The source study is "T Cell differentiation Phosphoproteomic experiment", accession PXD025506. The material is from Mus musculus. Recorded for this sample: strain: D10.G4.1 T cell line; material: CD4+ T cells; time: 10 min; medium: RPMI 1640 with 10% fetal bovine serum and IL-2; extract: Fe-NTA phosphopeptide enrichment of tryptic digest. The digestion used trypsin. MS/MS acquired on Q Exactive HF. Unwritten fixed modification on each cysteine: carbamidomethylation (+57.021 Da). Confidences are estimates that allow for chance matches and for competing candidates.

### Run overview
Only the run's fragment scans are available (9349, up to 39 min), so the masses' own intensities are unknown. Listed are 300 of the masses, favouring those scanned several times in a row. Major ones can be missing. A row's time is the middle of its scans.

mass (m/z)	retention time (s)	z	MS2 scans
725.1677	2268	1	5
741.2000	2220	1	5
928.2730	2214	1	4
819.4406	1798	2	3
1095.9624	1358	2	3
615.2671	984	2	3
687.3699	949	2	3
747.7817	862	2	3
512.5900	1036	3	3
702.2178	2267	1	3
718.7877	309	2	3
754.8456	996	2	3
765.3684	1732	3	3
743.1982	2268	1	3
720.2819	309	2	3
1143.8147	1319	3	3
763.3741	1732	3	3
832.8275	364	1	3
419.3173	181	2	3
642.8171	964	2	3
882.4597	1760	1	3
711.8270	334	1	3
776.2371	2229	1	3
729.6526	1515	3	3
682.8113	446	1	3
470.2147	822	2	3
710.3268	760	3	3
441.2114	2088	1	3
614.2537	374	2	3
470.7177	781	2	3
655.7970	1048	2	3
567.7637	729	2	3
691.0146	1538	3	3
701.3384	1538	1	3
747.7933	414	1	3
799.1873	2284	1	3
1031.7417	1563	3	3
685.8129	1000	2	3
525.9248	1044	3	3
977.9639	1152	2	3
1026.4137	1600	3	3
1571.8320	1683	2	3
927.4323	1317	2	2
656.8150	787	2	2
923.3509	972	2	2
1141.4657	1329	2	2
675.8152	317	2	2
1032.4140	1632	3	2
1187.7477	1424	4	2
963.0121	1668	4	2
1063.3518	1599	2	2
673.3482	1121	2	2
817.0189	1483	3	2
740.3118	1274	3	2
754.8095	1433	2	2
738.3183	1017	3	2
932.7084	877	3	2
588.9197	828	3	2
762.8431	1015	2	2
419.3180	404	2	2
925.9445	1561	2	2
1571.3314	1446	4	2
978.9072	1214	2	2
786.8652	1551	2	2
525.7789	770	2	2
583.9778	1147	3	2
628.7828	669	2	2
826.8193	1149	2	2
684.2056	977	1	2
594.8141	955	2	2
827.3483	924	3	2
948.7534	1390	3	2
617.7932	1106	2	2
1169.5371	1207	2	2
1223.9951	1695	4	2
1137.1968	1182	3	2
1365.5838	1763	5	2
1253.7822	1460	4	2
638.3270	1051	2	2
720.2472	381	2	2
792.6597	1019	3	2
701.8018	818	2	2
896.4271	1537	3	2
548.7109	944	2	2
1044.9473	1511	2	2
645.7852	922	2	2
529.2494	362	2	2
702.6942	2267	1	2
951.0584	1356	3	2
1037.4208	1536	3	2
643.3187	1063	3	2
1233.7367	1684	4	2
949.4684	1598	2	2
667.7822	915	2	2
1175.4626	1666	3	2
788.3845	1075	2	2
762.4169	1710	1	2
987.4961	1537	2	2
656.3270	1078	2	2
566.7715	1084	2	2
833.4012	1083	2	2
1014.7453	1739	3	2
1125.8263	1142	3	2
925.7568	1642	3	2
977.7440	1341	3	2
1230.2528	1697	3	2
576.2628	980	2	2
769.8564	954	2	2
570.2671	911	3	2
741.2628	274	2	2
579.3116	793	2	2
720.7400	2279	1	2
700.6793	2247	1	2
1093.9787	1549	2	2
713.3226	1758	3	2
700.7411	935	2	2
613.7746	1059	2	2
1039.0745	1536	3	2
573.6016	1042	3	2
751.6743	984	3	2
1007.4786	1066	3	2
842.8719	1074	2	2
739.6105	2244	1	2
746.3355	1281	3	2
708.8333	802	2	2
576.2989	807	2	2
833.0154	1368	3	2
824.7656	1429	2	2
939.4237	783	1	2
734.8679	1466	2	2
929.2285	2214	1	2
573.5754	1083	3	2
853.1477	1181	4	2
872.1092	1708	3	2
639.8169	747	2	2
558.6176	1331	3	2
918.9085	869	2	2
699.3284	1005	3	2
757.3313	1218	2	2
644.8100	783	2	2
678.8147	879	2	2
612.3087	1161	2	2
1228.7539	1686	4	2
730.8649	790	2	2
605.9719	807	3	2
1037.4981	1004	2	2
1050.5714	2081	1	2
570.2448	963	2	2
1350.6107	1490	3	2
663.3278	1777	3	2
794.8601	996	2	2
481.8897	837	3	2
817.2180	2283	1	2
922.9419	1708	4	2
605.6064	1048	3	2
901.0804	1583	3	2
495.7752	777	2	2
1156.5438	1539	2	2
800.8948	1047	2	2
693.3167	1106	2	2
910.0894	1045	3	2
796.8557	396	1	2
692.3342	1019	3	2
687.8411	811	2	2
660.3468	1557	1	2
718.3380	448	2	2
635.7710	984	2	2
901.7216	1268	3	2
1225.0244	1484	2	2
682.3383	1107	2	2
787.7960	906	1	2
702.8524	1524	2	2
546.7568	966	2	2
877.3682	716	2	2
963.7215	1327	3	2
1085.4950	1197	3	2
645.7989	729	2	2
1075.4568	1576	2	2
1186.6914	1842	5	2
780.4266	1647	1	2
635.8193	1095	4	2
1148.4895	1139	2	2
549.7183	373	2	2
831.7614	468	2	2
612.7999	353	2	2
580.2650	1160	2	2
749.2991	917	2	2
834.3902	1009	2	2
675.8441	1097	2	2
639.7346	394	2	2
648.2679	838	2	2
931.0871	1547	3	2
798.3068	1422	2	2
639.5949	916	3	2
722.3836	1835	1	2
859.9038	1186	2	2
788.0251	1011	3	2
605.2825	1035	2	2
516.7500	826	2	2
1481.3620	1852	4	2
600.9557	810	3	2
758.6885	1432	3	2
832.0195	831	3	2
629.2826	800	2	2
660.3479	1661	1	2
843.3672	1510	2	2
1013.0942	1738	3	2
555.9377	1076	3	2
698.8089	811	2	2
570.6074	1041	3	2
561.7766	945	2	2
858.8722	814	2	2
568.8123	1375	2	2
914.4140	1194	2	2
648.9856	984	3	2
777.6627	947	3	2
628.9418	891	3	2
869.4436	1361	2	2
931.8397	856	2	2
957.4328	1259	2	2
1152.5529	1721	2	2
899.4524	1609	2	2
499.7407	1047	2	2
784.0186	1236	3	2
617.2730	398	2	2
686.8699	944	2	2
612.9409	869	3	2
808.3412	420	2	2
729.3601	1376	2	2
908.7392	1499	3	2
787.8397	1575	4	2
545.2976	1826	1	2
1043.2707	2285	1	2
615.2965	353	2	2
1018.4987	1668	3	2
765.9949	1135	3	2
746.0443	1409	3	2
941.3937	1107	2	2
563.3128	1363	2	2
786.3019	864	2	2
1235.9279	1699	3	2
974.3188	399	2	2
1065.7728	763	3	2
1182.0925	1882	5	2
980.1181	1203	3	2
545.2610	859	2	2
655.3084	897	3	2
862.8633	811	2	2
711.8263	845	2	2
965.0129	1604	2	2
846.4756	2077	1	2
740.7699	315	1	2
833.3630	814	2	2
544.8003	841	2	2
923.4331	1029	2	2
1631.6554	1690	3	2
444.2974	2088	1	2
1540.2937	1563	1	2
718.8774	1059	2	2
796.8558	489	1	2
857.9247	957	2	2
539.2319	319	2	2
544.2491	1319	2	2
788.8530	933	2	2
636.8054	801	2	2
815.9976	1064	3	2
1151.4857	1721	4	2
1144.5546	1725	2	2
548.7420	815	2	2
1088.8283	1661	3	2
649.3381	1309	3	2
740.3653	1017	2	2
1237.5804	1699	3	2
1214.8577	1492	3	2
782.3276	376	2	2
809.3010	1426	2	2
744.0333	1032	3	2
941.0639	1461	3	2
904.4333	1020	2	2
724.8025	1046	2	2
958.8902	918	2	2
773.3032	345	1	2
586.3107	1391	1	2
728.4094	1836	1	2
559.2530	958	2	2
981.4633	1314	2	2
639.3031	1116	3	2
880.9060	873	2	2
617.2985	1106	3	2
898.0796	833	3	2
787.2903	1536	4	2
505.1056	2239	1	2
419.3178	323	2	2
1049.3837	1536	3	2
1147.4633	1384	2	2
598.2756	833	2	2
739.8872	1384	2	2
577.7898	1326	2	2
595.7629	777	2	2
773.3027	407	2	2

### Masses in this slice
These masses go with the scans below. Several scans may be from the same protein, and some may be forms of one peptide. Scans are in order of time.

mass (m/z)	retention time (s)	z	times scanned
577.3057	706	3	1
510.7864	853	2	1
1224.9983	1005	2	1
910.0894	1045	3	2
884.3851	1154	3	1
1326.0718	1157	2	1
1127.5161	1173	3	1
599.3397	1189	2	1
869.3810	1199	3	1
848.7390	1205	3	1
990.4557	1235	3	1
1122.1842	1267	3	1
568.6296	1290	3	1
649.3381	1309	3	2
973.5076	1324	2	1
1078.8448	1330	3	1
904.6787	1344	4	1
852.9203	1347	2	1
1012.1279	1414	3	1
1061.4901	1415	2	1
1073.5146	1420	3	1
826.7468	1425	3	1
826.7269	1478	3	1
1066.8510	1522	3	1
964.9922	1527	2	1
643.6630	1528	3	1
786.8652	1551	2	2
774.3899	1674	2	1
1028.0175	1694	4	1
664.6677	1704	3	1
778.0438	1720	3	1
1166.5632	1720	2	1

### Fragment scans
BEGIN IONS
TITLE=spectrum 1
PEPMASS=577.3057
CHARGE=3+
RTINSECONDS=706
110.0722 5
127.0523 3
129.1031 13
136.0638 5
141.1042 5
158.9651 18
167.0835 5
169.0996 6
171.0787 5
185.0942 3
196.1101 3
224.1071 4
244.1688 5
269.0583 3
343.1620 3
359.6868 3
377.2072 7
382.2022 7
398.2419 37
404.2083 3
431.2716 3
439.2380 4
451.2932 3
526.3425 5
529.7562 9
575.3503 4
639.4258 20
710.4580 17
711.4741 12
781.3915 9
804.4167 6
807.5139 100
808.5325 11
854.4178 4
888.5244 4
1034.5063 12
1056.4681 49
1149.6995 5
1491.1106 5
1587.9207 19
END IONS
Peaks accounted for: 244.17 y2, 398.24 y4, 526.34 y5, 639.43 y6, 710.46 y7, 807.51 y8, 575.35 y12(2+), 269.06 b2, 129.10 y1-18, 431.27 y9-17(2+), 171.08 b2-98, 141.10 int. AP-28, 167.08 int. PS-18, 169.10 int. AP, 185.09 int. PS, 343.16 int. PSSA
Suggested sequence: TS(ph)PSKPSSAPALKPGPK, medium, 80% / T(ph)SPSKPSSAPALKPGPK, very low, 5%
These differ only in where the modification sits.
Protein: Microtubule-associated protein 4 (Map4, P27546)

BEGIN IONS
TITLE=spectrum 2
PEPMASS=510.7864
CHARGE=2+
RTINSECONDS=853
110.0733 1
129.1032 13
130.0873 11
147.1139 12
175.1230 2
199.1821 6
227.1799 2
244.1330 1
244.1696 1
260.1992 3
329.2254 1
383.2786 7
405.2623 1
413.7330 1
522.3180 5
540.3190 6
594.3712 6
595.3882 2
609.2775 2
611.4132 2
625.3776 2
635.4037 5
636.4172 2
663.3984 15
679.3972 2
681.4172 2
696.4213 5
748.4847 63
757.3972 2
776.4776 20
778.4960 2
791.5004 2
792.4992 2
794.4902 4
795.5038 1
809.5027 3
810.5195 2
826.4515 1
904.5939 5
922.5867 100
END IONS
Peaks accounted for: 147.11 y1, 260.20 y2, 227.18 b2, 383.28 b3, 594.37 b5, 129.10 y1-18, 130.09 y1-17, 329.23 y3-98, 540.32 y5-98, 696.42 y6-98, 809.50 y7-98, 663.40 b6-98, 776.48 b7-98, 199.18 a2
Suggested sequence: LLRPNS(ph)LK, high, 99%
Protein: MAP kinase-activating death domain protein (Madd, Q80U28)

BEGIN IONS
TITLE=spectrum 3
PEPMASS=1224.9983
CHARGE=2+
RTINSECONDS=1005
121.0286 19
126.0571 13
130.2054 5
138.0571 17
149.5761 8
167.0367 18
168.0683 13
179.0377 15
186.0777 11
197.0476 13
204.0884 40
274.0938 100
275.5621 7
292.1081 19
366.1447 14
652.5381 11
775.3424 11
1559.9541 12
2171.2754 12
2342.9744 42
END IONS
Peaks accounted for: 775.34 b7
Suggested sequence: GCAEMIISMDS(ph)NQIHS(ph)KDPR, very low, 20% / GCAEMIIS(ph)MDSNQIHS(ph)KDPR, very low, 15% / GCAEMIIS(ph)MDS(ph)NQIHSKDPR, very low, 5%
These differ only in where the modification sits.
Protein: 85/88 kDa calcium-independent phospholipase A2 (Pla2g6, P97819), if the peptide is right

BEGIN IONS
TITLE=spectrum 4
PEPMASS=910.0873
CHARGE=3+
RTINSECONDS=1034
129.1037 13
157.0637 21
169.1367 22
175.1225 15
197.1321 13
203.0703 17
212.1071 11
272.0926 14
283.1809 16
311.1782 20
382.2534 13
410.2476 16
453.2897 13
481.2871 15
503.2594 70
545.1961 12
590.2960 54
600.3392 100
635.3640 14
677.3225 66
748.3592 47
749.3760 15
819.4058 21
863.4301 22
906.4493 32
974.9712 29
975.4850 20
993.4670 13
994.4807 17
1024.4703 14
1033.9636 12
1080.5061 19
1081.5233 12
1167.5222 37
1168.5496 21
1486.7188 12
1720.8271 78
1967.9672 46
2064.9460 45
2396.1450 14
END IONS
Peaks accounted for: 175.12 y1, 503.26 y5, 590.30 y6, 677.32 y7, 748.36 y8, 819.41 y9, 906.45 y10, 993.47 y11, 1080.51 y12, 1167.52 y13, 212.11 b3, 311.18 b4, 410.25 b5, 481.29 b6, 635.36 b8-18, 283.18 a4, 453.29 a6
Suggested sequence: GGPVVATAASTAGGTS(ph)PVSSSSAASSPSSGR, low, 55% / GGPVVATAAS(ph)TAGGTSPVSSSSAASSPSSGR, very low, 10% / GGPVVATAASTAGGT(ph)SPVSSSSAASSPSSGR, very low, 10% / GGPVVATAAST(ph)AGGTSPVSSSSAASSPSSGR, very low, 5%
These differ only in where the modification sits.
Protein: Krueppel-like factor 16 (Klf16, P58334)

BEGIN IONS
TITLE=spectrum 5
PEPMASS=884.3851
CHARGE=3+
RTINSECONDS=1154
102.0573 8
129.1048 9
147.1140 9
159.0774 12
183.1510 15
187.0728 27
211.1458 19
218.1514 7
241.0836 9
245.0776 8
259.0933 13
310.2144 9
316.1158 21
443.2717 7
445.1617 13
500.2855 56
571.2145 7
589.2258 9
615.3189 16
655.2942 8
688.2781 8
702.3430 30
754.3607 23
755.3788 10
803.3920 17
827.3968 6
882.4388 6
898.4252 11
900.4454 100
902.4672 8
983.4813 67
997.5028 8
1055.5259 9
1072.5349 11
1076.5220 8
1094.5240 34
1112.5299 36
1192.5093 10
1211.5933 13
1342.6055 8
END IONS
Peaks accounted for: 147.11 y1, 218.15 y2, 443.27 y4, 500.29 y5, 615.32 y6, 702.34 y7, 803.39 y8, 900.45 y9, 187.07 b2, 316.12 b3, 445.16 b4, 655.29 b6, 754.36 b7, 898.43 b9, 882.44 y9-18, 983.48 y10-98, 1112.53 y11-98, 1192.51 y11-18, 1211.59 y12-98, 159.08 a2, 183.15 int. PL-28, 211.15 int. PL, 241.08 int. EE-18, 245.08 int. ED, 259.09 int. EE, 310.21 int. PLV
Suggested sequence: GEEEPLVGSEDEAVET(ph)PTSDGPQAK, high, 99%
Protein: Leukosialin (Spn, P15702)

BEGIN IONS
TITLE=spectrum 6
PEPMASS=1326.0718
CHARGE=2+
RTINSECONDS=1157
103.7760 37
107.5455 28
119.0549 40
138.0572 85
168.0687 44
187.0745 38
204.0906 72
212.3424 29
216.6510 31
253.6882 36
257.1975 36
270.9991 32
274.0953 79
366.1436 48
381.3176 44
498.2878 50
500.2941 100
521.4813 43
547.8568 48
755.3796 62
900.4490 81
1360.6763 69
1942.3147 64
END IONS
Peaks accounted for: 900.45 y9, 187.07 b2
Suggested sequence: GEEEPLVGSEDEAVET(ph)PTSDGPQAK, low, 55%
Protein: Leukosialin (Spn, P15702), if the peptide is right

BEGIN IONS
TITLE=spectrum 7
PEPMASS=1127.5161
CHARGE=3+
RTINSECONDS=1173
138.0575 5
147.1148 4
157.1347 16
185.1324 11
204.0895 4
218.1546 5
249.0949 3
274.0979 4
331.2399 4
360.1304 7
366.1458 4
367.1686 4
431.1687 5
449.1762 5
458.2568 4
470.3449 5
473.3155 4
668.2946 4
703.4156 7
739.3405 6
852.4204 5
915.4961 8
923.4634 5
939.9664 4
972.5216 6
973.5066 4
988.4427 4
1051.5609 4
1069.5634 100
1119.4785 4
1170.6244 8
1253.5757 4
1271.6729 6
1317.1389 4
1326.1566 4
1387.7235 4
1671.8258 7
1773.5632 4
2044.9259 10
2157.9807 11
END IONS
Peaks accounted for: 147.11 y1, 218.15 y2, 331.24 y3, 473.32 y5, 703.42 y7, 915.50 y9, 458.26 y9(2+), 972.52 y10, 1069.56 y11, 1170.62 y12, 1271.67 y13, 1671.83 y17, 988.44 y19(2+), 185.13 b2, 1051.56 y11-18, 157.13 a2, 249.09 int. TM(ox), 367.17 int. PGPD, 449.18 int. ETM(ox)A
Suggested sequence: ALETM(ox)AEQTTDVVHS(ph)PSTDTTPGPDTEAALAK, medium, 80%
Protein: Microtubule-associated protein 4 (Map4, P27546), if the peptide is right

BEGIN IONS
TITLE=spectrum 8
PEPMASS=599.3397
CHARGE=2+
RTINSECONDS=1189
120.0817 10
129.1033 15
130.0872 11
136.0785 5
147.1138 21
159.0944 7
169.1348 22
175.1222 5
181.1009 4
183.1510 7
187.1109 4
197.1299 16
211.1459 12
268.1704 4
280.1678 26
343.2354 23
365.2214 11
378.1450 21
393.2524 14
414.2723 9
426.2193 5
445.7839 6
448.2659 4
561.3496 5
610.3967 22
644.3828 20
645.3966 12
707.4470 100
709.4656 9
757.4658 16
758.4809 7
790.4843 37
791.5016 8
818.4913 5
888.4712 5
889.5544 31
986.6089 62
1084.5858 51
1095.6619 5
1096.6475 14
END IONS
Peaks accounted for: 147.11 y1, 343.24 y3, 414.27 y4, 610.40 y6, 707.45 y7, 888.47 y8, 1084.59 y10, 211.15 b2, 129.10 y1-18, 130.09 y1-17, 790.48 y8-98, 889.55 y9-98, 986.61 y10-98, 393.25 b4-98, 757.47 b8-98, 183.15 a2, 169.13 int. PV-28, 197.13 int. PV, 365.22 int. PPVA, 378.15 int. PVT(ph)
Suggested sequence: IPVT(ph)PPVAPVK, high, 99%
Protein: Mediator of DNA damage checkpoint protein 1 (Mdc1, Q5PSV9)

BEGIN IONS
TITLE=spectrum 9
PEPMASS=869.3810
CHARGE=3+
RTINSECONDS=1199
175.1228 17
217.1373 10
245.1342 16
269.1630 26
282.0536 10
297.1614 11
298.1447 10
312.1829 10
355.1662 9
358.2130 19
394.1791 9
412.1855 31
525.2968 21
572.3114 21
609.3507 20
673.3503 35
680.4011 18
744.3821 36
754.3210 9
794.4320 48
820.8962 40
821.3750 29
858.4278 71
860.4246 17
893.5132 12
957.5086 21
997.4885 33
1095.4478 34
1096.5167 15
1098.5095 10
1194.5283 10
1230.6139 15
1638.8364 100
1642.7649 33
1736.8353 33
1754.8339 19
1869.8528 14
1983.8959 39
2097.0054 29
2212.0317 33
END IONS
Peaks accounted for: 175.12 y1, 312.18 y2, 572.31 y4, 673.35 y5, 744.38 y6, 858.43 y7, 957.51 y8, 1230.61 y11, 1754.83 y16, 1869.85 y17, 1983.90 y18, 2097.01 y19, 2212.03 y20, 282.05 b3, 609.35 y5-64, 794.43 y7-64, 893.51 y8-64, 1736.84 y16-18, 297.16 b4-98, 412.19 b5-98
Suggested sequence: GGS(ph)LDINDGHCGLGSEVNATLM(ox)HR, high, 98%
Protein: GRB2-related adaptor protein 2 (Grap2, O89100)

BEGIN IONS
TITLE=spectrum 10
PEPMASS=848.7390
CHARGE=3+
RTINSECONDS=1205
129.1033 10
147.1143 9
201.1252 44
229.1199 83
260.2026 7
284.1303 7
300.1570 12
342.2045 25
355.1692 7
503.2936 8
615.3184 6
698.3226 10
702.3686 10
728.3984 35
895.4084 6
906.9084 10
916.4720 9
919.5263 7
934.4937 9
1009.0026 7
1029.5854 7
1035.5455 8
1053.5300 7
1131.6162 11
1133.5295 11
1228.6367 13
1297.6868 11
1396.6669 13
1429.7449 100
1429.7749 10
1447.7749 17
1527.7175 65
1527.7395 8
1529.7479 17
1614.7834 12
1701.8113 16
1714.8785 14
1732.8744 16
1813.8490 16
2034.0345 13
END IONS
Peaks accounted for: 147.11 y1, 260.20 y2, 503.29 y4, 728.40 y6, 895.41 y7, 1133.53 y9, 1527.72 y13, 1614.78 y14, 1701.81 y15, 229.12 b2, 342.20 b3, 129.10 y1-18, 934.49 y8-98, 1035.55 y9-98, 1429.74 y13-98, 1732.87 y16-98, 1813.85 y16-17, 906.91 y16-18(2+), 916.47 y17-98(2+), 2034.03 y19-98, 201.13 a2, 300.16 int. LAD
Suggested sequence: VELADSVESSPPSITHS(ph)PQNELK, medium, 80% / VELADSVESS(ph)PPSITHSPQNELK, very low, 5%
These differ only in where the modification sits.
Protein: Zinc finger protein 800 (Znf800, Q0VEE6)

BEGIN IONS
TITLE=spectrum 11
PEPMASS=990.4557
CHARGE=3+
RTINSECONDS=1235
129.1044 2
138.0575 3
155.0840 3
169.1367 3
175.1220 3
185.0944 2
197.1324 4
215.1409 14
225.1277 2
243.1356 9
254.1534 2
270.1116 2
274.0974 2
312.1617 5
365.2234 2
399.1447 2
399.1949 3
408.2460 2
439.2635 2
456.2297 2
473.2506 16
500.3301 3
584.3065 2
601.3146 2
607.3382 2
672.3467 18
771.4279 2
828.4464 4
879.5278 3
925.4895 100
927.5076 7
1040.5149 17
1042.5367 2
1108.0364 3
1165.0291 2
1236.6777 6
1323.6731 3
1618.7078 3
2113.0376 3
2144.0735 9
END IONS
Peaks accounted for: 175.12 y1, 473.25 y4, 601.31 y5, 672.35 y6, 828.45 y8, 925.49 y9, 1040.51 y10, 1323.67 y13, 243.14 b2, 225.13 b2-18, 439.26 b4-18, 215.14 a2, 155.08 int. PG, 185.09 int. SP, 254.15 int. PGV, 270.11 int. DPG
Suggested sequence: ELLTSDS(ph)PPHNDIM(ox)SPVDPGVAQPNSR, low, 60% / ELLTS(ph)DSPPHNDIM(ox)SPVDPGVAQPNSR, very low, 15% / ELLT(ph)SDSPPHNDIM(ox)SPVDPGVAQPNSR, very low, 5% / ELLTSDSPPHNDIM(ox)S(ph)PVDPGVAQPNSR, very low, 5%
These differ only in where the modification sits.
Protein: Forkhead box protein O1 (Foxo1, Q9R1E0)

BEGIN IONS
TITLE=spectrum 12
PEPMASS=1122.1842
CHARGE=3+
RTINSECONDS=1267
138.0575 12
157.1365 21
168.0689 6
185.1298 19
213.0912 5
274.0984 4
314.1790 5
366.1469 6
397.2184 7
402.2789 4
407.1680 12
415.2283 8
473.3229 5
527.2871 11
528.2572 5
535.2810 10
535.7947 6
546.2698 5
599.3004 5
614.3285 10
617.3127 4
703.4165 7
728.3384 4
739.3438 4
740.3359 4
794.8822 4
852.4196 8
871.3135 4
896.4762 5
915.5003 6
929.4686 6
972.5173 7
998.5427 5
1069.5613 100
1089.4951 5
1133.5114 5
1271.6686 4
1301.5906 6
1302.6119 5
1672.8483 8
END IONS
Peaks accounted for: 402.28 y4, 473.32 y5, 703.42 y7, 915.50 y9, 972.52 y10, 1069.56 y11, 535.28 y11(2+), 1271.67 y13, 185.13 b2, 314.18 b3, 415.23 b4, 546.27 b5, 617.31 b6, 1301.59 y25-17(2+), 397.22 b4-18, 528.26 b5-18, 599.30 b6-18, 728.34 b7-18, 157.14 a2, 213.09 int. PD
Suggested sequence: ALETMAEQTTDVVHS(ph)PSTDTTPGPDTEAALAK, very low, 35% / ALETMAEQTTDVVHSPS(ph)TDTTPGPDTEAALAK, very low, 10%
These differ only in where the modification sits.
Protein: Microtubule-associated protein 4 (Map4, P27546), if the peptide is right

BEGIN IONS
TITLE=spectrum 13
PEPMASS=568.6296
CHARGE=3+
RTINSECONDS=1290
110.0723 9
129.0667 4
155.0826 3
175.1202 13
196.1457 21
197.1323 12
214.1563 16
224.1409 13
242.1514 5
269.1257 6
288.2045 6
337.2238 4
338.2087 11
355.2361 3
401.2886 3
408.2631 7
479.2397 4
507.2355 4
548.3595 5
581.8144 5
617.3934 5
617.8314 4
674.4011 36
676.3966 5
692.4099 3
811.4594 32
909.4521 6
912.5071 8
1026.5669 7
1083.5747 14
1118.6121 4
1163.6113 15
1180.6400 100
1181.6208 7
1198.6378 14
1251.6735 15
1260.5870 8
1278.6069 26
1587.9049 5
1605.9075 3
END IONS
Peaks accounted for: 175.12 y1, 288.20 y2, 401.29 y3, 548.36 y4, 1278.61 y11, 242.15 b2, 355.24 b3, 674.40 y6-98, 811.46 y7-98, 912.51 y8-98, 1083.57 y10-98, 1180.64 y11-98, 1260.59 y11-18, 1251.67 y12-98, 224.14 b2-18, 337.22 b3-18, 338.21 b3-17, 408.26 b4-18, 214.16 a2, 155.08 int. PG, 269.13 int. PGN, 507.24 int. PGNTH, 110.07 H immonium
Suggested sequence: QLLAPGNTHGS(ph)FLIR, high, 99%
Protein: Proto-oncogene tyrosine-protein kinase LCK (Lck, P06240)

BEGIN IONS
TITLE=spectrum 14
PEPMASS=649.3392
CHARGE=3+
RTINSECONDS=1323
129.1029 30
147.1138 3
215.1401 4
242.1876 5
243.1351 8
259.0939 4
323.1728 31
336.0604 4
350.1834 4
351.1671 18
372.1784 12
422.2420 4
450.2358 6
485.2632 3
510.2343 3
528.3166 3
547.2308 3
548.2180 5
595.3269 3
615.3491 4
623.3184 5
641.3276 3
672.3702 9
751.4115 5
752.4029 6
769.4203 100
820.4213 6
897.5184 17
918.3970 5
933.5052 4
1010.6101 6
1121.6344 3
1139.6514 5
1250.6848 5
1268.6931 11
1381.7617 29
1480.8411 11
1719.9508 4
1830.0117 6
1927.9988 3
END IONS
Peaks accounted for: 147.11 y1, 528.32 y5, 615.35 y6, 672.37 y7, 769.42 y8, 897.52 y9, 1010.61 y10, 1139.65 y11, 1268.69 y12, 1381.76 y13, 1480.84 y14, 129.10 y1-18, 242.19 y2-18, 751.41 y8-18, 752.40 y8-17, 1121.63 y11-18, 1250.68 y12-18, 1719.95 y17-98, 336.06 b3-17, 547.23 b5-18, 548.22 b5-17, 918.40 b8-18, 215.14 int. LE-28, 243.14 int. LE, 259.09 int. EE, 372.18 int. LEE, 485.26 int. LEEL, 510.23 int. PGSGPN
Suggested sequence: QGS(ph)LVLEELKPGSGPNLK, high, 99%
Protein: Leukosialin (Spn, P15702)

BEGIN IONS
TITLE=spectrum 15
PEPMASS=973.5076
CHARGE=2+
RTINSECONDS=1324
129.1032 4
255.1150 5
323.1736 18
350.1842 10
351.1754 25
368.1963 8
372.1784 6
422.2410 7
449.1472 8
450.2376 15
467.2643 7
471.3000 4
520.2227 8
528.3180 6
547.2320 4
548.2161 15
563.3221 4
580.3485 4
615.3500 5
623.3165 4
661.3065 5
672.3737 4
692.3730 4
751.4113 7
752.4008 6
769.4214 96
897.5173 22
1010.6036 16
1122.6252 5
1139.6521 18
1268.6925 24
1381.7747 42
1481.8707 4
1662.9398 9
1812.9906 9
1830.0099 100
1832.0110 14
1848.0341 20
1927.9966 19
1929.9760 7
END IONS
Same neutral mass as scan 14, at another charge and at about the same time. Recurring here: scan 14's y6, y7, y8, y9, y10, y11, y12 and y13.
Peaks accounted for: 471.30 y4, 528.32 y5, 615.35 y6, 672.37 y7, 769.42 y8, 897.52 y9, 1010.60 y10, 1139.65 y11, 1268.69 y12, 1381.77 y13, 129.10 y1-18, 751.41 y8-18, 752.40 y8-17, 1122.63 y11-17, 1662.94 y16-98, 255.12 b3-98, 368.20 b4-98, 449.15 b4-17, 467.26 b5-98, 547.23 b5-18, 548.22 b5-17, 580.35 b6-98, 661.31 b6-17, 372.18 int. LEE
Suggested sequence: QGS(ph)LVLEELKPGSGPNLK, high, 99%
Protein: Leukosialin (Spn, P15702)

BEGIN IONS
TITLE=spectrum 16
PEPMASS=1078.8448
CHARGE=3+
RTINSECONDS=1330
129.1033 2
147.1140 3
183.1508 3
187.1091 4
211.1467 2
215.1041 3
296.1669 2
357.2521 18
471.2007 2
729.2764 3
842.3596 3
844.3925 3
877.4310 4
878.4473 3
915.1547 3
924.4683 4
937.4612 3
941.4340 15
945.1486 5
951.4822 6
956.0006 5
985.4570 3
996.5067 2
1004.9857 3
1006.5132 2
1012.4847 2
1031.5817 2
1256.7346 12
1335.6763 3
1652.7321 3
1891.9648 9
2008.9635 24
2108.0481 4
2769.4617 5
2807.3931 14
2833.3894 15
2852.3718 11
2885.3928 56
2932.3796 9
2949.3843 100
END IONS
Peaks accounted for: 147.11 y1, 357.25 y3, 1031.58 y9, 1256.73 y11, 2008.96 y18, 1004.99 y18(2+), 2108.05 y19, 2852.37 y25, 2949.38 y26, 215.10 b2, 129.10 y1-18, 956.00 y18-98(2+), 2885.39 y26-64, 2932.38 y26-17, 187.11 a2, 183.15 int. LP-28, 211.15 int. LP
Suggested sequence: DVAPPM(ox)EEEIVPGNDTTS(ph)PKETETTLPIK, medium, 70% / DVAPPM(ox)EEEIVPGNDT(ph)TSPKETETTLPIK, very low, 10% / DVAPPM(ox)EEEIVPGNDTT(ph)SPKETETTLPIK, very low, 5%
These differ only in where the modification sits.
Protein: Microtubule-associated protein 4 (Map4, P27546)

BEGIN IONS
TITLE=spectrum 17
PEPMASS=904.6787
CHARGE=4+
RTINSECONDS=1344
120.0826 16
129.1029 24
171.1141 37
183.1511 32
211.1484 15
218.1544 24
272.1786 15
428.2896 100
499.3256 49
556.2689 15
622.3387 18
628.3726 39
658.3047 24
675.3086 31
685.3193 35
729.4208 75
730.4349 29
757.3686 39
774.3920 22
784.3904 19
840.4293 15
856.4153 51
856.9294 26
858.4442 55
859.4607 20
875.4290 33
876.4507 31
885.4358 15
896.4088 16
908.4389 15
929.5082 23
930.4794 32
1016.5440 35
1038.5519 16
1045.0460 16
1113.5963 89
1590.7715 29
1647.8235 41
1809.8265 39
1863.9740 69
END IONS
Peaks accounted for: 218.15 y2, 428.29 y4, 499.33 y5, 628.37 y6, 729.42 y7, 858.44 y8, 929.51 y9, 1016.54 y10, 1113.60 y11, 1590.77 y15, 171.11 b2, 675.31 b6, 774.39 b7, 875.43 b8, 129.10 y1-18, 930.48 y18-98(2+), 757.37 b7-17, 556.27 int. PLSEE, 120.08 F immonium
Suggested sequence: VAEFNNVTPLSEEEVTS(ph)VKDM(ox)SPSAETEAPLAK, very low, 30% / VAEFNNVTPLSEEEVT(ph)SVKDM(ox)SPSAETEAPLAK, very low, 25% / VAEFNNVTPLS(ph)EEEVTSVKDM(ox)SPSAETEAPLAK, very low, 15% / VAEFNNVTPLSEEEVTSVKDM(ox)S(ph)PSAETEAPLAK, very low, 15%
These differ only in where the modification sits.
Protein: Microtubule-associated protein 4 (Map4, P27546)

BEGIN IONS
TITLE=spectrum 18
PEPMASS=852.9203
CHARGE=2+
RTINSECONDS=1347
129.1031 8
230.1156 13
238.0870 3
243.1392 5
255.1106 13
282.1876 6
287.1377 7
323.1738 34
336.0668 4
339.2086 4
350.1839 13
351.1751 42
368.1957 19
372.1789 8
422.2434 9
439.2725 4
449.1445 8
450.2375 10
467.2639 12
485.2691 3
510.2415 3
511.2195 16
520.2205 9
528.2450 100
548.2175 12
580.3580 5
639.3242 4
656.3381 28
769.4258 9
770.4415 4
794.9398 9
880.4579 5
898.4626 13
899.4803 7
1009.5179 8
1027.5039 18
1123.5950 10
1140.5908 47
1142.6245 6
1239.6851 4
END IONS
Compared with scan 14, the neutral mass is about 241.17 Da lighter. Moved by the same mass: scan 14's y8 to 528.25 (y6 here), y9 to 656.34 (y7 here), y10 to 769.43 (y8 here), y11 to 898.46 (y9 here), y12 to 1027.50 (y10 here).
Peaks accounted for: 230.12 y2, 287.14 y3, 528.25 y6, 656.34 y7, 769.43 y8, 898.46 y9, 1027.50 y10, 1140.59 y11, 1239.69 y12, 510.24 y6-18, 511.22 y6-17, 639.32 y7-17, 880.46 y9-18, 1009.52 y10-18, 255.11 b3-98, 336.07 b3-17, 368.20 b4-98, 449.14 b4-17, 467.26 b5-98, 548.22 b5-17, 580.36 b6-98, 372.18 int. LEE
Suggested sequence: QGS(ph)LVLEELKPGSGPN, high, 99%
Protein: Leukosialin (Spn, P15702)

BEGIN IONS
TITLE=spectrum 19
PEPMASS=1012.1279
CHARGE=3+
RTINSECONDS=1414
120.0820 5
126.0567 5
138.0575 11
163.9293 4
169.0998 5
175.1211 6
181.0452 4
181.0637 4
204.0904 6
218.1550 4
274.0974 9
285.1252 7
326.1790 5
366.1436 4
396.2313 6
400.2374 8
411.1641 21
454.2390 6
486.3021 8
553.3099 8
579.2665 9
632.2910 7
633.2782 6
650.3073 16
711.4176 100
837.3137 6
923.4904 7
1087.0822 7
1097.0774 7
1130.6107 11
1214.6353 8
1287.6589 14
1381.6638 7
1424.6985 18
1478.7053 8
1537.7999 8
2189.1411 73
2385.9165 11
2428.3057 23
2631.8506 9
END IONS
Peaks accounted for: 175.12 y1, 400.24 y3, 711.42 y6, 1424.70 y13, 1537.80 y14, 2189.14 y20, 1130.61 y21(2+), 2428.31 y23, 1214.64 y23(2+), 923.49 y17-18(2+), 285.13 b3-98, 1381.66 b27-98(2+), 169.10 int. PA
Suggested sequence: S(ph)QSGS(ph)PAAPVEQVVIHTDTSGDPTLPQR, low, 45% / SQS(ph)GS(ph)PAAPVEQVVIHTDTSGDPTLPQR, very low, 10%
These differ only in where the modification sits.
Protein: Mediator of DNA damage checkpoint protein 1 (Mdc1, Q5PSV9), if the peptide is right

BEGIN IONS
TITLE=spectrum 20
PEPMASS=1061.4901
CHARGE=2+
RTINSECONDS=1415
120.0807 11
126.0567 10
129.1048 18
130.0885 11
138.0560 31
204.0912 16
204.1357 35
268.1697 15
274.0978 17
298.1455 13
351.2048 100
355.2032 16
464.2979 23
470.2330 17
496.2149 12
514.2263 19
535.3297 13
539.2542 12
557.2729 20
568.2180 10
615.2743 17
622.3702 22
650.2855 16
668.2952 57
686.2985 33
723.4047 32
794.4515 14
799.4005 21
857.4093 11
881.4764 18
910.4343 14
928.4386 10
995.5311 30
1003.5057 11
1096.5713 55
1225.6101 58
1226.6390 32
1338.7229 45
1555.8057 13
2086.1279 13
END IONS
Peaks accounted for: 204.14 y2, 351.20 y3, 464.30 y4, 535.33 y5, 622.37 y6, 723.40 y7, 794.45 y8, 881.48 y9, 995.53 y10, 1096.57 y11, 1225.61 y12, 1338.72 y13, 129.10 y1-18, 130.09 y1-17, 268.17 b3-18, 355.20 b4-98, 470.23 b5-98, 686.30 b7-98, 799.40 b8-98, 928.44 b9-98, 120.08 F immonium
Suggested sequence: ATLS(ph)DSEIETNSATSAIFGK, medium, 70% / ATLSDS(ph)EIETNSATSAIFGK, very low, 15% / AT(ph)LSDSEIETNSATSAIFGK, very low, 15%
These differ only in where the modification sits.
Protein: MAP kinase-activating death domain protein (Madd, Q80U28)

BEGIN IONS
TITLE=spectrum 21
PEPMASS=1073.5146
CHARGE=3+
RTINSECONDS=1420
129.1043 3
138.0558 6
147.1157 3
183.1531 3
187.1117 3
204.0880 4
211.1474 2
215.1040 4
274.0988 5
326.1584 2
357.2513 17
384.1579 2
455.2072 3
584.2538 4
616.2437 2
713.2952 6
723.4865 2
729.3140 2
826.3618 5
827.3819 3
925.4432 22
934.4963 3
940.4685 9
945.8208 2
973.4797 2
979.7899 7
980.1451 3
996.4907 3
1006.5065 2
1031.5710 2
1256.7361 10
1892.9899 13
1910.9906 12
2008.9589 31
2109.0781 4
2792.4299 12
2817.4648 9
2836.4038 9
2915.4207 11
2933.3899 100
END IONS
Peaks accounted for: 147.12 y1, 357.25 y3, 1031.57 y9, 2008.96 y18, 2933.39 y26, 215.10 b2, 129.10 y1-18, 1910.99 y18-98, 187.11 a2, 211.15 int. LP, 729.31 int. PMEEEI
Suggested sequence: DVAPPMEEEIVPGNDTTS(ph)PKETETTLPIK, low, 45% / DVAPPMEEEIVPGNDT(ph)TSPKETETTLPIK, very low, 5% / DVAPPMEEEIVPGNDTT(ph)SPKETETTLPIK, very low, 5%
These differ only in where the modification sits.
Protein: Microtubule-associated protein 4 (Map4, P27546), if the peptide is right

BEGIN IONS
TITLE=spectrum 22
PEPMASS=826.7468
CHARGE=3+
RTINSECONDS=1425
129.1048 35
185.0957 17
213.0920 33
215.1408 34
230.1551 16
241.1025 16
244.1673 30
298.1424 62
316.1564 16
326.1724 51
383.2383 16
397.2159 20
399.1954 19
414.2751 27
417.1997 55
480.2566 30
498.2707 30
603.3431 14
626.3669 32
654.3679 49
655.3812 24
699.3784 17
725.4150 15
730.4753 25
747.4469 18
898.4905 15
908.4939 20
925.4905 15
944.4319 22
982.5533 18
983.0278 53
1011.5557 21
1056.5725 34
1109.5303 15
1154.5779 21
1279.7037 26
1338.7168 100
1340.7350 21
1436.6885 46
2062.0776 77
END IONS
Peaks accounted for: 244.17 y2, 944.43 y8, 1154.58 y10, 1436.69 y13, 925.49 y17(2+), 2062.08 y19, 316.16 b3, 417.20 b4, 129.10 y1-18, 699.38 y7-98, 480.26 y9-98(2+), 1056.57 y10-98, 1338.72 y13-98, 982.55 y19-98(2+), 298.14 b3-18, 399.20 b4-18, 1109.53 b21-17(2+), 326.17 int. PDI, 414.28 int. IATK
Suggested sequence: DSITPDIATKPGQPLFLDSAS(ph)PK, low, 60% / DSITPDIATKPGQPLFLDS(ph)ASPK, very low, 30%
These differ only in where the modification sits.
Protein: Zinc finger protein 800 (Znf800, Q0VEE6)

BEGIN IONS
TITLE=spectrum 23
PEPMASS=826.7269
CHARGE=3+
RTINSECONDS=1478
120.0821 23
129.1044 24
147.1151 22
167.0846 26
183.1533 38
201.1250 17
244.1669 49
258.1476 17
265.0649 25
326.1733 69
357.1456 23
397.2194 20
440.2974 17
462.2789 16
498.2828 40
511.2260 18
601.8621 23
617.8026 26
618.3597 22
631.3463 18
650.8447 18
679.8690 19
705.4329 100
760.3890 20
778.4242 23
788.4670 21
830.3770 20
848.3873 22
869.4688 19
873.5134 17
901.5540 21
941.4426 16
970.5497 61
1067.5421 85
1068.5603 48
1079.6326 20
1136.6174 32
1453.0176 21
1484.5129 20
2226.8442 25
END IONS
Peaks accounted for: 147.12 y1, 631.35 y5, 760.39 y6, 848.39 b8, 258.15 y2-17, 830.38 b8-18
Suggested sequence: AAEQM(ox)STLPIDAPS(ph)PLENLEQK, low, 60%
Protein: Microtubule-associated protein 4 (Map4, P27546), if the peptide is right

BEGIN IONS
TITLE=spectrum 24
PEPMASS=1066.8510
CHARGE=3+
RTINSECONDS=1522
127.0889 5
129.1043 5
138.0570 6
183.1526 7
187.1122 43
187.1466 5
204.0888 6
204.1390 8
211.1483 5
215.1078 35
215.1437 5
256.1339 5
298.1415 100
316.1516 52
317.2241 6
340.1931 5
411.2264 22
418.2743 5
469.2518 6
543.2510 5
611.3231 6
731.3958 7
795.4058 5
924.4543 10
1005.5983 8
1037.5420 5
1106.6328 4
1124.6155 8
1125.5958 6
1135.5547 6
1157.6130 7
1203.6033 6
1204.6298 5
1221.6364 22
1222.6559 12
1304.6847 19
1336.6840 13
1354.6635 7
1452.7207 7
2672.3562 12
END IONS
Peaks accounted for: 204.14 y2, 317.22 y3, 418.27 y4, 795.41 y7, 924.45 y8, 1037.54 y9, 1221.64 y11, 611.32 y11(2+), 215.11 b2, 316.15 b3, 1124.62 b10, 129.10 y1-18, 1203.60 y11-18, 2672.36 y24-98, 1336.68 y24-98(2+), 298.14 b3-18, 411.23 b4-18, 1204.63 b11-17, 187.11 a2, 183.15 int. LP-28, 187.15 int. TL-28, 211.15 int. LP, 215.14 int. TL, 340.19 int. PLE
Suggested sequence: DVTLPLEAERPLVTDM(ox)T(ph)PSLETEM(ox)TLGK, medium, 80% / DVTLPLEAERPLVT(ph)DM(ox)TPSLETEM(ox)TLGK, very low, 10%
These differ only in where the modification sits.
Protein: Microtubule-associated protein 4 (Map4, P27546)

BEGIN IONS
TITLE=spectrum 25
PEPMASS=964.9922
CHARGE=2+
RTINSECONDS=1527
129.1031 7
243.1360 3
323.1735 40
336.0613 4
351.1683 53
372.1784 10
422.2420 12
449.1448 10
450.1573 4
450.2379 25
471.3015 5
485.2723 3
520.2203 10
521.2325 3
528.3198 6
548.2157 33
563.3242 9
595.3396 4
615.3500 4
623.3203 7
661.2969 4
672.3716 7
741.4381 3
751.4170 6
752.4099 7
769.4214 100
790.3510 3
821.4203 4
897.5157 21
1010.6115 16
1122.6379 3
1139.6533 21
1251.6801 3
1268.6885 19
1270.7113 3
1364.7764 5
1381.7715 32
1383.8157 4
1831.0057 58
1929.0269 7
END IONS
Relative to scan 14, this peptide measures about 17.03 Da lighter. The peaks in common include that scan's y6, y7, y8, y9, y10, y11, y12 and y13.
Peaks accounted for: 471.30 y4, 528.32 y5, 615.35 y6, 672.37 y7, 769.42 y8, 897.52 y9, 1010.61 y10, 1139.65 y11, 1268.69 y12, 1381.77 y13, 336.06 b3, 449.14 b4, 548.22 b5, 661.30 b6, 790.35 b7, 129.10 y1-18, 751.42 y8-18, 752.41 y8-17, 1122.64 y11-17, 1251.68 y12-17, 1364.78 y13-17, 351.17 b4-98, 450.24 b5-98, 563.32 b6-98, 821.42 b8-98, 520.22 a5, 243.14 int. LE, 372.18 int. LEE
Suggested sequence: (pyro)-QGS(ph)LVLEELKPGSGPNLK, high, 99%
Protein: Leukosialin (Spn, P15702)

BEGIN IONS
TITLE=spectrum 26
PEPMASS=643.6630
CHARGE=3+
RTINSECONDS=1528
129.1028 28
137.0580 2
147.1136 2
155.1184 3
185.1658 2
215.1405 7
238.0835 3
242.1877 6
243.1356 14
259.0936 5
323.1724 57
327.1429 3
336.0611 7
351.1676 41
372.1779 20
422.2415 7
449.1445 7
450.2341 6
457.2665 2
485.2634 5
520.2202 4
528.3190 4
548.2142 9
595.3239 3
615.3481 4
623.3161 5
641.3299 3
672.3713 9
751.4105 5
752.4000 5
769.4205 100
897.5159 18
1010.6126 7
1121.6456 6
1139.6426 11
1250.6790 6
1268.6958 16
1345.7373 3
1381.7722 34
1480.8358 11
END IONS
The same neutral mass as scan 25, at another charge and at about the same time. Shared peaks include scan 25's y6, y7, y8, y9, y10, y11, y12 and y13.
Peaks accounted for: 147.11 y1, 528.32 y5, 615.35 y6, 672.37 y7, 769.42 y8, 897.52 y9, 1010.61 y10, 1139.64 y11, 1268.70 y12, 1381.77 y13, 1480.84 y14, 336.06 b3, 449.14 b4, 548.21 b5, 129.10 y1-18, 242.19 y2-18, 751.41 y8-18, 752.40 y8-17, 1121.65 y11-18, 1250.68 y12-18, 238.08 b3-98, 351.17 b4-98, 450.23 b5-98, 520.22 a5, 215.14 int. LE-28, 243.14 int. LE, 259.09 int. EE, 372.18 int. LEE, 485.26 int. LEEL
Suggested sequence: (pyro)-QGS(ph)LVLEELKPGSGPNLK, high, 99%
Protein: Leukosialin (Spn, P15702)

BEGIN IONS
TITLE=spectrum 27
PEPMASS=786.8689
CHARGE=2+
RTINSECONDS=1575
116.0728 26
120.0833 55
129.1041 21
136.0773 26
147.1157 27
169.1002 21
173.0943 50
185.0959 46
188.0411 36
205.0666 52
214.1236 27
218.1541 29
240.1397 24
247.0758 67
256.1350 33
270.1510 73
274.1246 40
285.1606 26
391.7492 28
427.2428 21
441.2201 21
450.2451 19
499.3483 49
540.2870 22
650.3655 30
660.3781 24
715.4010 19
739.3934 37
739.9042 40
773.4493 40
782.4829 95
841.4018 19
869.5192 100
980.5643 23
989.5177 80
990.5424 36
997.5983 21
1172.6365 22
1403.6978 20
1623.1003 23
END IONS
Peaks accounted for: 147.12 y1, 218.15 y2, 773.45 y7, 989.52 y9, 205.07 b2, 129.10 y1-18
Suggested sequence: GM(ox)VS(ph)LSEIEEALAK, fairly high, 90%
Protein: Microtubule-associated protein 4 (Map4, P27546)

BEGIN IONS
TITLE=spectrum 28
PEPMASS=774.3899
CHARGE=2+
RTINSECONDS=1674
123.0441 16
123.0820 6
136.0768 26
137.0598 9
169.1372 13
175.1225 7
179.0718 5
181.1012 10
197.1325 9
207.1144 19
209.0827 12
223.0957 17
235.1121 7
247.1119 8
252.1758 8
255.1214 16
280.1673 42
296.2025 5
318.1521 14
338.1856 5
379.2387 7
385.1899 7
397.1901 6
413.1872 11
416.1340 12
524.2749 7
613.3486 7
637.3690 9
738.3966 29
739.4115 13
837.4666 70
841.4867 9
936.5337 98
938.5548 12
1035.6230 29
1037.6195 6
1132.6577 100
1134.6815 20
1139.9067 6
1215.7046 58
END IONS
Peaks accounted for: 175.12 y1, 338.19 y2, 738.40 y5, 837.47 y6, 936.53 y7, 1132.66 y9, 235.11 b2, 1215.70 y10-98, 207.11 a2, 136.08 Y immonium
Suggested sequence: AYT(ph)PVVVTLWYR, high, 99%
Protein: Cyclin-dependent kinase 11B (Cdk11b, P24788)

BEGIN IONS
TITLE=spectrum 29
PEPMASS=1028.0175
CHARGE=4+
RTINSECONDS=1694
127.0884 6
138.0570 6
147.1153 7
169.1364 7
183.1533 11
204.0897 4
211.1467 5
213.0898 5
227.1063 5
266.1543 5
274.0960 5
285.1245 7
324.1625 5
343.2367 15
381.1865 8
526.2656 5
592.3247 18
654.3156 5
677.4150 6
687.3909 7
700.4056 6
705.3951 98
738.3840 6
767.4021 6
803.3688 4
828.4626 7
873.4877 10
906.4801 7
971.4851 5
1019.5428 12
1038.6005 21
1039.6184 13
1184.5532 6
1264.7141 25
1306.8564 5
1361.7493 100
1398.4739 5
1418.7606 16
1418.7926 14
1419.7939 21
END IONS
Peaks accounted for: -
Suggested sequence: no peptide assigned

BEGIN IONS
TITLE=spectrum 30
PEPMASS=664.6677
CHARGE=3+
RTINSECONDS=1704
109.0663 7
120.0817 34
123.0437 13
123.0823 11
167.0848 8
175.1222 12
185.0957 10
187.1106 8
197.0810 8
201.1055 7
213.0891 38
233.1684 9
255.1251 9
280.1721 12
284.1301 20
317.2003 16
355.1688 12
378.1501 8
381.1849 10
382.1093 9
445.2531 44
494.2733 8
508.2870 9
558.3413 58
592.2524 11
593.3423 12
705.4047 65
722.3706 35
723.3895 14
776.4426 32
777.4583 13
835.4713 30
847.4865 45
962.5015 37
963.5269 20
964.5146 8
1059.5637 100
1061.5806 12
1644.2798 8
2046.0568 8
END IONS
Peaks accounted for: 175.12 y1, 445.25 y4, 558.34 y5, 705.40 y6, 776.44 y7, 847.49 y8, 962.50 y9, 1059.56 y10, 722.37 b7-98, 835.47 b8-98, 187.11 a2, 213.09 int. PD, 120.08 F immonium
Suggested sequence: DVS(ph)PIVEIPDAAFIQAAR, high, 99%
Protein: Intron Large complex component GCFC2 (Gcfc2, Q8BKT3)

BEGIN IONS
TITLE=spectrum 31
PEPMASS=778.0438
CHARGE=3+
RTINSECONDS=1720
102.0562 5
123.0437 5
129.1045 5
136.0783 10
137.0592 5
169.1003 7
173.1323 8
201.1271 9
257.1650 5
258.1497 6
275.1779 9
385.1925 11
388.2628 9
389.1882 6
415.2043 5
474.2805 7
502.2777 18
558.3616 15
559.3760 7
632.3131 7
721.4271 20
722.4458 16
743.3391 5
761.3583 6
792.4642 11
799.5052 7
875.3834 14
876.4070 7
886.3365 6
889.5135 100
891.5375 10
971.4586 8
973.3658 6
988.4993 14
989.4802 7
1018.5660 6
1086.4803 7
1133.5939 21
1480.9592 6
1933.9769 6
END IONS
Peaks accounted for: 388.26 y3, 558.36 y5, 721.43 y6, 792.46 y7, 889.51 y8, 1018.57 y9, 1133.59 y10, 201.13 b2, 973.37 b8, 129.10 y1-18, 258.15 y2-17, 632.31 b6-98, 761.36 b7-98, 875.38 b8-98, 102.06 E immonium, 136.08 Y immonium
Suggested sequence: SLSQS(ph)FENLLDEPAYGLIQK, low, 50% / SLS(ph)QSFENLLDEPAYGLIQK, low, 40% / S(ph)LSQSFENLLDEPAYGLIQK, very low, 5%
These differ only in where the modification sits.
Protein: TBC1 domain family member 15 (Tbc1d15, Q9CXF4)

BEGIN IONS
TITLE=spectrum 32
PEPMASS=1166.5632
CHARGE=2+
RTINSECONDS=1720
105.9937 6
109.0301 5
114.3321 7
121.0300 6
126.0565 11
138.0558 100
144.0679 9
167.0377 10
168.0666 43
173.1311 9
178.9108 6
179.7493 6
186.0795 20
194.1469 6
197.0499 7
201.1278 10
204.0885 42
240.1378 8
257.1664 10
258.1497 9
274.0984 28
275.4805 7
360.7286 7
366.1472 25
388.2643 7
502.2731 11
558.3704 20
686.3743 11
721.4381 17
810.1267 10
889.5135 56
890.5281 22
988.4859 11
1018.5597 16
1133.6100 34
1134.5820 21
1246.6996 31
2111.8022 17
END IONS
Peaks accounted for: 558.37 y5, 721.44 y6, 889.51 y8, 1018.56 y9, 258.15 y2-17, 988.49 b9-98
Suggested sequence: S(ph)LSQSFENLLDEPAYGLIQK, low, 40% / SLSQS(ph)FENLLDEPAYGLIQK, very low, 30% / SLS(ph)QSFENLLDEPAYGLIQK, very low, 20%
These differ only in where the modification sits.
Protein: TBC1 domain family member 15 (Tbc1d15, Q9CXF4)

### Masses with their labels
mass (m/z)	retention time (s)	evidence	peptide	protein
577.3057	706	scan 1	TS(ph)PSKPSSAPALKPGPK (site uncertain)	Map4
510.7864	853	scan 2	LLRPNS(ph)LK	Madd
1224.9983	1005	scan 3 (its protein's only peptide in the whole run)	GCAEMIISMDS(ph)NQIHS(ph)KDPR (only a guess)	Pla2g6, if the peptide is right (rests on one peptide)
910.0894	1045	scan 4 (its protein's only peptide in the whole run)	GGPVVATAASTAGGTS(ph)PVSSSSAASSPSSGR (site uncertain)	Klf16 (rests on one peptide)
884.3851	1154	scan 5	GEEEPLVGSEDEAVET(ph)PTSDGPQAK	Spn
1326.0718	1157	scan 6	GEEEPLVGSEDEAVET(ph)PTSDGPQAK (uncertain)	Spn, if the peptide is right
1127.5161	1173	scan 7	ALETM(ox)AEQTTDVVHS(ph)PSTDTTPGPDTEAALAK (uncertain)	Map4, if the peptide is right
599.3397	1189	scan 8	IPVT(ph)PPVAPVK	Mdc1
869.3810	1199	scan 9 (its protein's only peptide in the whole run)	GGS(ph)LDINDGHCGLGSEVNATLM(ox)HR	Grap2 (rests on one peptide)
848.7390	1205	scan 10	VELADSVESSPPSITHS(ph)PQNELK (site uncertain)	Znf800
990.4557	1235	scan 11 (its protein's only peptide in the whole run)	ELLTSDS(ph)PPHNDIM(ox)SPVDPGVAQPNSR (site uncertain)	Foxo1 (rests on one peptide)
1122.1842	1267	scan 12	ALETMAEQTTDVVHS(ph)PSTDTTPGPDTEAALAK (only a guess)	Map4, if the peptide is right
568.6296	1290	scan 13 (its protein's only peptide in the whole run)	QLLAPGNTHGS(ph)FLIR	Lck (rests on one peptide)
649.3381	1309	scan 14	QGS(ph)LVLEELKPGSGPNLK	Spn
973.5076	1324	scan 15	QGS(ph)LVLEELKPGSGPNLK	Spn
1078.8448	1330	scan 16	DVAPPM(ox)EEEIVPGNDTTS(ph)PKETETTLPIK (site uncertain)	Map4
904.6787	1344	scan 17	VAEFNNVTPLSEEEVTS(ph)VKDM(ox)SPSAETEAPLAK (site uncertain)	Map4
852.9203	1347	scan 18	QGS(ph)LVLEELKPGSGPN	Spn
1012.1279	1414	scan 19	S(ph)QSGS(ph)PAAPVEQVVIHTDTSGDPTLPQR (only a guess)	Mdc1, if the peptide is right
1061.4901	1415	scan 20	ATLS(ph)DSEIETNSATSAIFGK (site uncertain)	Madd
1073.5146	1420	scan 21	DVAPPMEEEIVPGNDTTS(ph)PKETETTLPIK (only a guess)	Map4, if the peptide is right
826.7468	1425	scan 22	DSITPDIATKPGQPLFLDSAS(ph)PK (site uncertain)	Znf800
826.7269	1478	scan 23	AAEQM(ox)STLPIDAPS(ph)PLENLEQK (uncertain)	Map4, if the peptide is right
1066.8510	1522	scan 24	DVTLPLEAERPLVTDM(ox)T(ph)PSLETEM(ox)TLGK (site uncertain)	Map4
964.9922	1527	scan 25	(pyro)-QGS(ph)LVLEELKPGSGPNLK	Spn
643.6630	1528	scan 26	(pyro)-QGS(ph)LVLEELKPGSGPNLK	Spn
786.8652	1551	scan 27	GM(ox)VS(ph)LSEIEEALAK	Map4
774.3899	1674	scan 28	AYT(ph)PVVVTLWYR	Cdk11b
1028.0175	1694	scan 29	unknown	-
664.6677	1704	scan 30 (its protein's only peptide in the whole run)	DVS(ph)PIVEIPDAAFIQAAR	Gcfc2 (rests on one peptide)
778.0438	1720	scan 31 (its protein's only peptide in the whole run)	SLSQS(ph)FENLLDEPAYGLIQK (site uncertain)	Tbc1d15 (rests on one peptide)
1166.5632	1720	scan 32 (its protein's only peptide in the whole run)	S(ph)LSQSFENLLDEPAYGLIQK (site uncertain)	Tbc1d15 (rests on one peptide)

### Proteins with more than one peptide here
- Scans 1, 16, 17, 24 and 27: 5 peptides of Microtubule-associated protein 4 (Map4, P27546). These scans cover residues 328-356, 378-391, 431-458, 496-528 and 759-775 of its 1125 residues. Scans 7, 12, 21 and 23 may belong here too.
- Scans 2 and 20: 2 peptides of MAP kinase-activating death domain protein (Madd, Q80U28). These scans cover residues 807-814 and 1234-1253 of its 1577 residues.
- Scans 5, 14, 15, 18, 25 and 26: 3 peptides of Leukosialin (Spn, P15702). These scans cover residues 345-387 of its 395 residues. Scan 6 may belong here too.
- Scans 10 and 22: 2 peptides of Zinc finger protein 800 (Znf800, Q0VEE6). These scans cover residues 317-339 and 408-430 of its 662 residues.